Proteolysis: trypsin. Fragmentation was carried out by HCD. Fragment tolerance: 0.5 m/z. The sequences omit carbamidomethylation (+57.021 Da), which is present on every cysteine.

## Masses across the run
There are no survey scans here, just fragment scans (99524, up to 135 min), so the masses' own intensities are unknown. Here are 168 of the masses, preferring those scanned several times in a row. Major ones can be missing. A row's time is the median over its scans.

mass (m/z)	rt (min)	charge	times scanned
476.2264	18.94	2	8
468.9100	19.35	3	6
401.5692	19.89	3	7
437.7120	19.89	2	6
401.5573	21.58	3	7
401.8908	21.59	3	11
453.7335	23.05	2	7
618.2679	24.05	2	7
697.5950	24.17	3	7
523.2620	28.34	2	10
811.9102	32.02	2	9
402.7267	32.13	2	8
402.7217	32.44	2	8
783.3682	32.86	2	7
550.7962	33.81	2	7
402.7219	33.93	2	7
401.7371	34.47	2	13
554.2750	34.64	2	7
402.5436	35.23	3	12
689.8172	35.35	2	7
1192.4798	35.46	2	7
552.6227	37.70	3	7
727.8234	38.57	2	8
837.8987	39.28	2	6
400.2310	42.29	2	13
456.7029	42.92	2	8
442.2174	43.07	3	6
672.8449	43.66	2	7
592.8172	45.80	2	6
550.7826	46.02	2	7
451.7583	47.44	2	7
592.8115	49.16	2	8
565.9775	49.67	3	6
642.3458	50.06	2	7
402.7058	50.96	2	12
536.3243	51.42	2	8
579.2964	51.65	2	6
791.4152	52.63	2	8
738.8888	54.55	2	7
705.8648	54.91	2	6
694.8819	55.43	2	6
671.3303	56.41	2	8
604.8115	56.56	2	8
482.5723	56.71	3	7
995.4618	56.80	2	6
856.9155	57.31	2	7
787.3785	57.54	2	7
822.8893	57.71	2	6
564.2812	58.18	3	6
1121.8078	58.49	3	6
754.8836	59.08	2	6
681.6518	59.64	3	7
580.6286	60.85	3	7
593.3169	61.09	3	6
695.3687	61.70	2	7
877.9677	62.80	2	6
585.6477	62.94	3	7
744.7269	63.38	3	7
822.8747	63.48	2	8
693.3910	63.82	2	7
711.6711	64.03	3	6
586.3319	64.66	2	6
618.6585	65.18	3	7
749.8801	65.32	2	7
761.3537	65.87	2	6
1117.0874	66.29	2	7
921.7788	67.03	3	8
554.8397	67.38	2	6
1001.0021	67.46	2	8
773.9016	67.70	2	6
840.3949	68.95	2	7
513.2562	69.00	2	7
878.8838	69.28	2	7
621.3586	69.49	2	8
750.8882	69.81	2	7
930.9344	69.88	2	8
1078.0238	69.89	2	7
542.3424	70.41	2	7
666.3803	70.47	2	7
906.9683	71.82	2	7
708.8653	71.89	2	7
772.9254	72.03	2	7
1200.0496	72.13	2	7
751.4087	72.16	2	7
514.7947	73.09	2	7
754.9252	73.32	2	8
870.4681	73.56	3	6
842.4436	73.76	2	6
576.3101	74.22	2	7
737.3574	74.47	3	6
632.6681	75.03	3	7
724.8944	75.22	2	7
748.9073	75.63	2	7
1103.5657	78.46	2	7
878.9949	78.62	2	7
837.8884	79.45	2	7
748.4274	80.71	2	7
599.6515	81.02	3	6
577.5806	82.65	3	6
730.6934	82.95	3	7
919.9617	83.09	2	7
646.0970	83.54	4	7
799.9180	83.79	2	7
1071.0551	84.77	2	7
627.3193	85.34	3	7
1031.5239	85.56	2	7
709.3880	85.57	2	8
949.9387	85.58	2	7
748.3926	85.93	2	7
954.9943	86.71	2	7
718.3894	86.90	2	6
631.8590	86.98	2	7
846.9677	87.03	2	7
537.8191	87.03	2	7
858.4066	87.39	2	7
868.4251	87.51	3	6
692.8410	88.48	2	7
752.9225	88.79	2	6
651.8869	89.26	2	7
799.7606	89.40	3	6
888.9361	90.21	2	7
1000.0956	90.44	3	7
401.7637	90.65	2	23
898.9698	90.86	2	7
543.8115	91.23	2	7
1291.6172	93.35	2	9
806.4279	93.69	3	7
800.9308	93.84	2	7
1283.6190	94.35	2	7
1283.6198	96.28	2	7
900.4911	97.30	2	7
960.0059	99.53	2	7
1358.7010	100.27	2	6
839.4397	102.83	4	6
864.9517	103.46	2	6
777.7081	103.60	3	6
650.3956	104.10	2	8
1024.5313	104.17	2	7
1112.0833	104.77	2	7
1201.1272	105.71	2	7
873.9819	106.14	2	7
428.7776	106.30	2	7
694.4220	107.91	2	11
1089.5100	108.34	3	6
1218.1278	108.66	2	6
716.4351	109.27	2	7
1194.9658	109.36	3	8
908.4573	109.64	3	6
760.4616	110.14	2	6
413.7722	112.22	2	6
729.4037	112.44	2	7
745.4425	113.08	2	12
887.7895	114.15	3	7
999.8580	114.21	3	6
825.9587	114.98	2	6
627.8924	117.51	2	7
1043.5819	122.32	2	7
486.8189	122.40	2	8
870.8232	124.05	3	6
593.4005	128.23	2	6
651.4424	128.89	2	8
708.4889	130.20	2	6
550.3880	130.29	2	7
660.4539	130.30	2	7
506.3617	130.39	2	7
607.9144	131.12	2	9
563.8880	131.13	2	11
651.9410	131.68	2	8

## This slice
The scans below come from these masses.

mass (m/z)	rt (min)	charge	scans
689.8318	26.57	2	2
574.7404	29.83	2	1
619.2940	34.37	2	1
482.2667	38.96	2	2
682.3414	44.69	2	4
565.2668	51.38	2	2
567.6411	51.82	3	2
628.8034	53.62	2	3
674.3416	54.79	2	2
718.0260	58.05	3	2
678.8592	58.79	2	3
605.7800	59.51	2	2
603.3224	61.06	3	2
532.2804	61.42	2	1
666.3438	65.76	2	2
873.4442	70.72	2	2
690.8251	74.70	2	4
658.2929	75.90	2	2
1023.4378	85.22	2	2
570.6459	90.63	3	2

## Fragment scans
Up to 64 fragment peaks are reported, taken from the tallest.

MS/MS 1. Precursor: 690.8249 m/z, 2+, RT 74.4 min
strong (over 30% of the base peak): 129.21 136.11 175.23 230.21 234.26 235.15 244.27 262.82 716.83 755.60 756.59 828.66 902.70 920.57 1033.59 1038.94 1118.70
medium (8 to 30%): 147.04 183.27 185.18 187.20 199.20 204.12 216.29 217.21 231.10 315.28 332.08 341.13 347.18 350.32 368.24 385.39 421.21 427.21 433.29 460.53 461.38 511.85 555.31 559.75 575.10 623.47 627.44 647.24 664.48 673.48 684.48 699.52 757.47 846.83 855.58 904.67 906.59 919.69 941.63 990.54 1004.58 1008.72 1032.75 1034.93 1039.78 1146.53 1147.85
Interpretation: DFSEFAEHTLGK (confident, 99%)
Annotation: y1 147.04; y2 204.12; y5 555.31; y6 684.48; y7 755.60; y8 902.70; y10 1118.70; b3 350.32; y1-H2O 129.21; y2-NH3 187.20; a2 235.15

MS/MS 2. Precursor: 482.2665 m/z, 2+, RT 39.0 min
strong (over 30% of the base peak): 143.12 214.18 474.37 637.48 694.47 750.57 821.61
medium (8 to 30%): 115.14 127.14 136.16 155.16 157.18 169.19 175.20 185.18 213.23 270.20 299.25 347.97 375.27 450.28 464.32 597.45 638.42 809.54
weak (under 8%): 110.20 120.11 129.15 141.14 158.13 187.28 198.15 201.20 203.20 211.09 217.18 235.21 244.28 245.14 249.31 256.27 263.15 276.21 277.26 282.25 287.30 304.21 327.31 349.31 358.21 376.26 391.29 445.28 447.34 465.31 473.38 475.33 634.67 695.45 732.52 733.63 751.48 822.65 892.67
Interpretation: AAALYVAER (confident, 99%)
Annotation: y1 175.20; y2 304.21; y3 375.27; y4 474.37; y5 637.48; y6 750.57; y7 821.61; y8 892.67; b2 143.12; b3 214.18; b4 327.31; y1-H2O 157.18; y2-NH3 287.30; y3-NH3 358.21; y6-H2O 732.52; a2 115.14; a4 299.25; Imm-Y 136.16; y3 isotope 376.26; y4 isotope 475.33; y5 isotope 638.42; y6 isotope 751.48; y7 isotope 822.65

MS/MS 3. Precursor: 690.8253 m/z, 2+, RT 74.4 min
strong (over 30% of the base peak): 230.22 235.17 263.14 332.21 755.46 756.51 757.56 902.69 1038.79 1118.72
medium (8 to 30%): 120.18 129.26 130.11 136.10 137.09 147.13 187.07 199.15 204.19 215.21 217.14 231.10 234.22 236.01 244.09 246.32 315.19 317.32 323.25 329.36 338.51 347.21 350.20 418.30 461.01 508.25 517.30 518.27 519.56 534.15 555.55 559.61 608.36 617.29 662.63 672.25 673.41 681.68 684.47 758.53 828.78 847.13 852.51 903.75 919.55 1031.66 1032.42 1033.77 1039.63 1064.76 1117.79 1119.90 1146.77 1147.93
The same precursor as scan 1 and at about the same time. Shared peaks include scan 1's b3, y1, y2, y6, y7, y8 and y10.
Interpretation: DFSEFAEHTLGK (confident, 99%)
Annotation: y1 147.13; y2 204.19; y3 317.32; y4 418.30; y6 684.47; y7 755.46; y8 902.69; y9 1031.66; y10 1118.72; b2 263.14; b3 350.20; b3-H2O 332.21; b5-H2O 608.36; a2 235.17; Imm-F 120.18; y8 isotope 903.75; y10 isotope 1119.90

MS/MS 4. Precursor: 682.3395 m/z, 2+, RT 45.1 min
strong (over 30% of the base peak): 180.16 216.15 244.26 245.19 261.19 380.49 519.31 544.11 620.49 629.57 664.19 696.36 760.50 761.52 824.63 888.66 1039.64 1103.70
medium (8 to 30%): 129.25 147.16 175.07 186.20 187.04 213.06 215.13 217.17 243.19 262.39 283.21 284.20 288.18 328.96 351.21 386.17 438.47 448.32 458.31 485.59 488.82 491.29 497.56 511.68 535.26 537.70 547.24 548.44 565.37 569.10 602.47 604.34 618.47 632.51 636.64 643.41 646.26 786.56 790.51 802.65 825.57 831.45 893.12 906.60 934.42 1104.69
Interpretation: LM(ox)SQGAPDM(ox)IIR (confident, 99%)
Annotation: y1 175.07; y2 288.18; y4 548.44; y6 760.50; y7 831.45; y8 888.66; y10 1103.70; b2 261.19; b6 604.34; b2-H2O 243.19; b4-H2O 458.31; a4 448.32; y6 isotope 761.52; y10 isotope 1104.69

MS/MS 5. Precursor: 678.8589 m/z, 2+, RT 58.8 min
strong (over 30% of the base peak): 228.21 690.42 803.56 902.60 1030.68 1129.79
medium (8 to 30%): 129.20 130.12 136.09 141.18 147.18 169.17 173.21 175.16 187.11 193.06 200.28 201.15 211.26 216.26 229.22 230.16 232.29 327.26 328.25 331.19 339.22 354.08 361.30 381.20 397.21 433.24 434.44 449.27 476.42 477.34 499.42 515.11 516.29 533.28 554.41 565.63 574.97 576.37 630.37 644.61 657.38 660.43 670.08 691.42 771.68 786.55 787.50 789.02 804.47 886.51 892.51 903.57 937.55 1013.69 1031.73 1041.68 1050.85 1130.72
Interpretation: VQVQVIDVDEGR (confident, 99%)
Annotation: y1 175.16; y2 232.29; y3 361.30; y4 476.42; y6 690.42; y7 803.56; y8 902.60; y9 1030.68; y10 1129.79; y10++ 565.63; b2 228.21; b3 327.26; b5 554.41; b2-NH3 211.26; a2 200.28; parent-H2O++ 670.08; y6 isotope 691.42; y7 isotope 804.47; y8 isotope 903.57; y9 isotope 1031.73; y10 isotope 1130.72

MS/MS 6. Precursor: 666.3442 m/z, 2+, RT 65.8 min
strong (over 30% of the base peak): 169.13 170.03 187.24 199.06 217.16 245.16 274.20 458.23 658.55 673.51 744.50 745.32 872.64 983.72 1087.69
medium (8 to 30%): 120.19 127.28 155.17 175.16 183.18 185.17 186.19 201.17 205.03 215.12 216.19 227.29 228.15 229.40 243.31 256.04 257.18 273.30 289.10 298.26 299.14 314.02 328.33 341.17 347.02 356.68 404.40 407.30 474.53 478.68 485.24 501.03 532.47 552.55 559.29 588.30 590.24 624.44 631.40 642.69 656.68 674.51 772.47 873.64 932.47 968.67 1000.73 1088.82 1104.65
Interpretation: LMSQGAPDMIIR (confident, 99%)
Annotation: y1 175.16; y4 532.47; y6 744.50; y8 872.64; y9 1000.73; y9++ 501.03; y10 1087.69; b2 245.16; b6 588.30; b2-H2O 227.29; a2 217.16; y8 isotope 873.64; y10 isotope 1088.82

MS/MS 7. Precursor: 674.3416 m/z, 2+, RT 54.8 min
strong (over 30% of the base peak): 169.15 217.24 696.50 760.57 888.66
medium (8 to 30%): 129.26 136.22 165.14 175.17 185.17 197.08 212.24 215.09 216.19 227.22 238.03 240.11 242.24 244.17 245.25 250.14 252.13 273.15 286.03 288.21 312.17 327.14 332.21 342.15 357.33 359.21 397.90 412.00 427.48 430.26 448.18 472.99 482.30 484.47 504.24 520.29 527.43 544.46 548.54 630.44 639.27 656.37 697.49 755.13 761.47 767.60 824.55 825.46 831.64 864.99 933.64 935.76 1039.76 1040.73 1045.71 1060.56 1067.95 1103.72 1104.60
Against scan 4, this peptide measures about 16.00 Da lighter. Recurring here: scan 4's y1, y2, y4, y6, y7, y8 and y10. Moved by the same mass: scan 4's b2 to 245.25.
Interpretation: LMSQGAPDM(ox)IIR (confident, 99%)
Annotation: y1 175.17; y2 288.21; y4 548.54; y6 760.57; y7 831.64; y8 888.66; y10 1103.72; b2 245.25; b3 332.21; b10 1060.56; b2-H2O 227.22; a2 217.24; y6 isotope 761.47; y10 isotope 1104.60

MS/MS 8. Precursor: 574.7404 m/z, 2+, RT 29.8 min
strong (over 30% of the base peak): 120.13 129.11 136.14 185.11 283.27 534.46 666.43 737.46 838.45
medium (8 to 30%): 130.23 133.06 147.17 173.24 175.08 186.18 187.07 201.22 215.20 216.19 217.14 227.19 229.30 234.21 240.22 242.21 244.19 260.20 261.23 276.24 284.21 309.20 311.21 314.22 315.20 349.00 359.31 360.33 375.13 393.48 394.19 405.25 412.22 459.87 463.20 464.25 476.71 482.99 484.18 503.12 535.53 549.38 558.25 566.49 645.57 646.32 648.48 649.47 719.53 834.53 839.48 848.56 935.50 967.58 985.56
Interpretation: YFTASDDDSK (confident, 99%)
Annotation: y1 147.17; y2 234.21; y4 464.25; y6 666.43; y7 737.46; y8 838.45; y9 985.56; b2 311.21; b3 412.22; y1-H2O 129.11; y2-H2O 216.19; b3-H2O 394.19; a2 283.27; Imm-F 120.13; y8 isotope 839.48

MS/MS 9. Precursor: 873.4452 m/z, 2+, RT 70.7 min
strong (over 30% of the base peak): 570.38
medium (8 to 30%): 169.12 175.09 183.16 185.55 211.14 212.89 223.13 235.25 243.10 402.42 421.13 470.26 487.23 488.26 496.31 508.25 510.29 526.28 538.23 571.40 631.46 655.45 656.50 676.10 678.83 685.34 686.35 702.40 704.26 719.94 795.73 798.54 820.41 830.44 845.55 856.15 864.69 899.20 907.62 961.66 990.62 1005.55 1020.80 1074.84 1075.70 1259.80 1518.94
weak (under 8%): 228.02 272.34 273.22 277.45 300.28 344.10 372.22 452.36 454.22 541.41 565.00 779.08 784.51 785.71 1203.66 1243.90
Interpretation: VQGSDGQLYLDPALNR (confident, 99%)
Annotation: y1 175.09; y3 402.42; y5 570.38; y6 685.34; y7 798.54; y8 961.66; y9 1074.84; y9++ 538.23; y11 1259.80; y14 1518.94; b2 228.02; b4 372.22; b5 487.23; b8 785.71; y2-NH3 272.34; b2-NH3 211.14; b5-NH3 470.26; b6-H2O 526.28; b7-NH3 655.45; a4 344.10; parent-H2O++ 864.69; y5 isotope 571.40; y6 isotope 686.35; y9 isotope 1075.70

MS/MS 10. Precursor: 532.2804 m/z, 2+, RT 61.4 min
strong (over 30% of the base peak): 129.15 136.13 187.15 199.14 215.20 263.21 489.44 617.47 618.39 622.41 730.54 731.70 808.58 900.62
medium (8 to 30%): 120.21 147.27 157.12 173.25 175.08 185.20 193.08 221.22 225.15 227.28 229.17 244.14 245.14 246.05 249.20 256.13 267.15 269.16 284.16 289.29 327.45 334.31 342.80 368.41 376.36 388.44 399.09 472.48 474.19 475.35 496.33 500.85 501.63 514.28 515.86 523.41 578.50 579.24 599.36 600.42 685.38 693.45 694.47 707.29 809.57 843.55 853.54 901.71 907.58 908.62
Interpretation: GVVDAFSAAAR (confident, 99%)
Annotation: y1 175.08; y4 388.44; y5 475.35; y6 622.41; y7 693.45; y8 808.58; y9 907.58; b2 157.12; b3 256.13; a2 129.15; y2-NH3 or y5-H2O++ 229.17; parent-H2O++ 523.41; Imm-F 120.21; y8 isotope 809.57

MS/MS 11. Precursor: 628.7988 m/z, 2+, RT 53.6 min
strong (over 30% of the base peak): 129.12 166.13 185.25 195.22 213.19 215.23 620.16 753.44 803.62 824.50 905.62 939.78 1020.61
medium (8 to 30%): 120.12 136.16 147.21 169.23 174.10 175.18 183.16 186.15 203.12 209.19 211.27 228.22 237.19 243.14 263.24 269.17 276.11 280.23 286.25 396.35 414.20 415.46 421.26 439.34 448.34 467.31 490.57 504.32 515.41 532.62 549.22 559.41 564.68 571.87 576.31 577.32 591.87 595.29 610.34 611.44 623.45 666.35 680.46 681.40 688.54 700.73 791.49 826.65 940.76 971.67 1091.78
Interpretation: VDAFASAGAEYR (confident, 99%)
Annotation: y3 467.31; y5 595.29; y6 666.35; y7 753.44; y8 824.50; y9 971.67; b2 215.23; b3 286.25; b5 504.32; parent-H2O++ 620.16; Imm-F 120.12; Imm-Y 136.16

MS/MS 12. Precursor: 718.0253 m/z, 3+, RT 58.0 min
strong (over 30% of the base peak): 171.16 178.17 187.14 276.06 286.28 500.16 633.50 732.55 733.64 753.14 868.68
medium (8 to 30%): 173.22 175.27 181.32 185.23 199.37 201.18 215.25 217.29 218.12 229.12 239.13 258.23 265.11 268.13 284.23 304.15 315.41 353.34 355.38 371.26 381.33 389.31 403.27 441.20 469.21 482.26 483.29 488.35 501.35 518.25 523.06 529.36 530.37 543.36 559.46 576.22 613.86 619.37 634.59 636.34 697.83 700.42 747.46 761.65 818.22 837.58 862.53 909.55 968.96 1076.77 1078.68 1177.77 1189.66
Interpretation: ESSITIENTTTLDKTDVER (confident, 99%)
Annotation: y1 175.27; y3 403.27; y5 619.37; y6 747.46; y7 862.53; y13++ 761.65; y15++ 868.68; a3 276.06; b3 or y2 304.15; b9++ or y8++ 488.35; b5 or y4 518.25; y14++ or b15++ 818.22; y10 or b11 1177.77

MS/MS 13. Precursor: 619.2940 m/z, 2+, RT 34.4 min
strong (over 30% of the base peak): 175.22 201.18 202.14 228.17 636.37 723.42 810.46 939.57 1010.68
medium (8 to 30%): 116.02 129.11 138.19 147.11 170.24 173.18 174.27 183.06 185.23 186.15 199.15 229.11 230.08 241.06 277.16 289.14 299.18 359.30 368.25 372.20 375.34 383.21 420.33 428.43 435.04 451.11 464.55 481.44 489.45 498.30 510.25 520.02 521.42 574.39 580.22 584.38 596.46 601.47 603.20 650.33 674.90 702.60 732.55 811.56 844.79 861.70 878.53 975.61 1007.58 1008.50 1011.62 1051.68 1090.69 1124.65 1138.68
Interpretation: INAESSGQFER (confident, 99%)
Annotation: y1 175.22; y5 636.37; y6 723.42; y7 810.46; y8 939.57; y9 1010.68; y10 1124.65; b2 228.17; b3 299.18; b4 428.43; b5-NH3 498.30; b6-H2O 584.38; a6 574.39; y7 isotope 811.56; y9 isotope 1011.62

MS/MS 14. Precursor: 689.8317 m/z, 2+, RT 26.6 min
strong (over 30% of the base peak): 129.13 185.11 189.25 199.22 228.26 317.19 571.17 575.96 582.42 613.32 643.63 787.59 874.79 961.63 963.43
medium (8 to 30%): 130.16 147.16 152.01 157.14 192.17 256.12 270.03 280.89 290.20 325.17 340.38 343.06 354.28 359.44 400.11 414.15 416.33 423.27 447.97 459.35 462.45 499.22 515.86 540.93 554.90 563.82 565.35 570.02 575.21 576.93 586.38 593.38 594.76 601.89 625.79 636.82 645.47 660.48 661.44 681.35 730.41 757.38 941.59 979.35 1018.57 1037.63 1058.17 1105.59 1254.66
Interpretation: DTGGSSSGSGVAVAAR (confident, 99%)
Annotation: y3 317.19; y4 416.33; y6 586.38; y7 643.63; y8 730.41; y9 787.59; y10 874.79; y11 961.63; y13 1105.59; b12 963.43; y1-H2O 157.14; y2-H2O 228.26; b2-H2O 199.22; b3-H2O 256.12; b5-H2O 400.11; a2 189.25

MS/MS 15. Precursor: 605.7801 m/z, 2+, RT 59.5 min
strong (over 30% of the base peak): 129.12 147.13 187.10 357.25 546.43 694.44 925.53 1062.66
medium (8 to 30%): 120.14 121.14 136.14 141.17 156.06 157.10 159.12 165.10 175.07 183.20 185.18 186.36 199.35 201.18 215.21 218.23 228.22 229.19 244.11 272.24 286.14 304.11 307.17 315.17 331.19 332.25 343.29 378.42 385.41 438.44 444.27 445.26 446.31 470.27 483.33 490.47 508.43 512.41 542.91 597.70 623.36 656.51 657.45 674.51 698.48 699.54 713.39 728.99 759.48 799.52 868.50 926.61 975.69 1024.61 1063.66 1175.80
Interpretation: no reliable match

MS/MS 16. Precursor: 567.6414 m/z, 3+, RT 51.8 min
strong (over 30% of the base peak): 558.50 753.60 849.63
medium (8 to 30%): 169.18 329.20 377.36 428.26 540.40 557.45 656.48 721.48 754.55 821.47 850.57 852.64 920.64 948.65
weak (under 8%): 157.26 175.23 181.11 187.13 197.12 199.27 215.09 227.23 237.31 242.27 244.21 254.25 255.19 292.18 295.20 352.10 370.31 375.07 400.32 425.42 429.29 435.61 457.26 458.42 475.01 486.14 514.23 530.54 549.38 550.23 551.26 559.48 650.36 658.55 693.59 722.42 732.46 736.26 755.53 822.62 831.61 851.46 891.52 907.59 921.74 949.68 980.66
Interpretation: RVGGSTYQVPVEVGPR (confident, 99%)
Annotation: y1 175.23; y4 428.26; y5 557.45; y6 656.48; y7 753.60; y7++ 377.36; y8 852.64; y9 980.66; b4 370.31; b6 558.50; b7 721.48; b8 849.63; b8++ 425.42; b9 948.65; b9++ 475.01; y2-H2O 254.25; a9 920.64; b6-H2O or y5-NH3 540.40; y4 isotope 429.29; b6 isotope 559.48; b7 isotope 722.42; y7 isotope 754.55; b8 isotope 850.57; b9 isotope 949.68

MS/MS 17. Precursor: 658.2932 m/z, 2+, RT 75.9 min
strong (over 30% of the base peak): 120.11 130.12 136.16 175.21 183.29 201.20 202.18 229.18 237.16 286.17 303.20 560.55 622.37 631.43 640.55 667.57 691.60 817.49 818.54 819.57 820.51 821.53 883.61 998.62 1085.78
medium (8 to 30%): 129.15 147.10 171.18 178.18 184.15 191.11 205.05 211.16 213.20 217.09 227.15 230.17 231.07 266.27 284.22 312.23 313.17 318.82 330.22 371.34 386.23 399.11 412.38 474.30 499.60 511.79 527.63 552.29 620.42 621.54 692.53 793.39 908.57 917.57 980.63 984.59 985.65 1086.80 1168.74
Interpretation: FGLDTDDFTER (confident, 99%)
Annotation: y1 175.21; y4 552.29; y5 667.57; y7 883.61; y8 998.62; y10 1168.74; b2 205.05; y8-H2O 980.63; b6-H2O 631.43

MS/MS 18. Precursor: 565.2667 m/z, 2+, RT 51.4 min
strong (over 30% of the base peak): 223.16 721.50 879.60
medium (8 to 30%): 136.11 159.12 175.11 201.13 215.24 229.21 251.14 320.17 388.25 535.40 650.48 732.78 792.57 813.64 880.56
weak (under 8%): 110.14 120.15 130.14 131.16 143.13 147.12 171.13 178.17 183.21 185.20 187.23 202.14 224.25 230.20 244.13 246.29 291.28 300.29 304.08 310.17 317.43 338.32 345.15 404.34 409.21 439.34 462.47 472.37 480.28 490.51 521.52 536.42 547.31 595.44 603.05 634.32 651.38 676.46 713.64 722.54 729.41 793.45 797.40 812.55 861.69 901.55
Interpretation: SYSAADFAAAR (confident, 99%)
Annotation: y1 175.11; y2 246.29; y4 388.25; y5 535.40; y6 650.48; y7 721.50; y8 792.57; y9 879.60; b2 251.14; b3 338.32; b5 480.28; b6 595.44; b8 813.64; y2-NH3 229.21; y3-NH3 300.29; b3-H2O 320.17; a2 223.16; Imm-F 120.15; Imm-Y 136.11; y5 isotope 536.42; y6 isotope 651.38; y7 isotope 722.54; y8 isotope 793.45; y9 isotope 880.56

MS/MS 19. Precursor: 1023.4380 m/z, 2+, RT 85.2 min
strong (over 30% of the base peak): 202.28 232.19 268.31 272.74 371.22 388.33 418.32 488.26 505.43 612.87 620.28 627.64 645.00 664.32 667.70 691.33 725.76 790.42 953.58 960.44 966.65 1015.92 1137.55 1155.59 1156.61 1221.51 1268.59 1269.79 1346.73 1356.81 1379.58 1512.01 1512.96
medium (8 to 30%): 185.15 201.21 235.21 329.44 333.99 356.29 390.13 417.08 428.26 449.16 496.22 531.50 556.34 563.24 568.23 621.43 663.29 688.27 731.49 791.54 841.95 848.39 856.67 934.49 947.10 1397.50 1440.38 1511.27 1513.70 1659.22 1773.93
Interpretation: NSADFDQLSDYVADSGEGR (confident, 99%)
Annotation: y2 232.19; y4 418.32; y5 505.43; y6 620.28; y7 691.33; y8 790.42; y9 953.58; y11 1155.59; y12 1268.59; y14 1512.01; y16 1773.93; y18++ 966.65; b2 202.28; b4 388.33; b2-NH3 185.15; b4-NH3 371.22; b9-H2O 960.44; a14 1513.70; y6 isotope 621.43; y8 isotope 791.54; y11 isotope 1156.61; y14 isotope 1512.96

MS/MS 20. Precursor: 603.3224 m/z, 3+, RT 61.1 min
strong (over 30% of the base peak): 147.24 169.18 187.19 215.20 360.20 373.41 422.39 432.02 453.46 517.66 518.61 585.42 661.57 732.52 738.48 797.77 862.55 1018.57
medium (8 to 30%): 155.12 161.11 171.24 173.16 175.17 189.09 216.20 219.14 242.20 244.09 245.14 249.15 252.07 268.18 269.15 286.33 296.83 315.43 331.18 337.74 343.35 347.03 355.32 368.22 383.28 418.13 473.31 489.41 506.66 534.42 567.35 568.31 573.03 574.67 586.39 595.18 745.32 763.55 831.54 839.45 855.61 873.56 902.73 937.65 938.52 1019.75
Interpretation: VDPGIEHGTAVASTIAAAK (confident, 99%)
Annotation: y1 147.24; y4 360.20; y5 473.31; y7 661.57; y8 732.52; y10 902.73; y17++ 797.77; b2 215.20; b10++ 489.41; y4-NH3 343.35; a2 187.19; b12++ or y6 574.67; y9 or b18++ 831.54

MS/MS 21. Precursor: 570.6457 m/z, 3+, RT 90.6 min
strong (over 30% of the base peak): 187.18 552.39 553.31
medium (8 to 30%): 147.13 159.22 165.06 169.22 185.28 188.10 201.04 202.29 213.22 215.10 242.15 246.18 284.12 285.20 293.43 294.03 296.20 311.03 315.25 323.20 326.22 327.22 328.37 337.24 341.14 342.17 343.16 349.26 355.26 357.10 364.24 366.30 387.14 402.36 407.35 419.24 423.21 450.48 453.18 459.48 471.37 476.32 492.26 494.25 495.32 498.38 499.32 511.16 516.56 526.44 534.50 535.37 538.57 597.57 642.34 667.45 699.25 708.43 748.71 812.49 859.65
Interpretation: DVVIESAHFDPVLLR (confident, 99%)
Annotation: y7 859.65; y9++ 534.50; y11++ 642.34; y13++ 748.71; b2 215.10; b3-H2O 296.20; a2 187.18

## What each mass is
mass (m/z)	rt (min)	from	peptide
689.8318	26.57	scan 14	DTGGSSSGSGVAVAAR
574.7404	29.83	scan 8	YFTASDDDSK
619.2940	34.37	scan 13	INAESSGQFER
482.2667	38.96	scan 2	AAALYVAER
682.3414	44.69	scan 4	LM(ox)SQGAPDM(ox)IIR
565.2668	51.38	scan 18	SYSAADFAAAR
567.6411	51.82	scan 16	RVGGSTYQVPVEVGPR
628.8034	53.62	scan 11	VDAFASAGAEYR
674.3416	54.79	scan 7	LMSQGAPDM(ox)IIR
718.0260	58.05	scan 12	ESSITIENTTTLDKTDVER
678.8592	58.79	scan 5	VQVQVIDVDEGR
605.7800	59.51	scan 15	unknown
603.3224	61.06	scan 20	VDPGIEHGTAVASTIAAAK
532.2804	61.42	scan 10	GVVDAFSAAAR
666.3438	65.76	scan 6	LMSQGAPDMIIR
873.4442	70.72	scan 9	VQGSDGQLYLDPALNR
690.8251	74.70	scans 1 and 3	DFSEFAEHTLGK
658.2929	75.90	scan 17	FGLDTDDFTER
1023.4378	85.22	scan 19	NSADFDQLSDYVADSGEGR
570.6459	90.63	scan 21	DVVIESAHFDPVLLR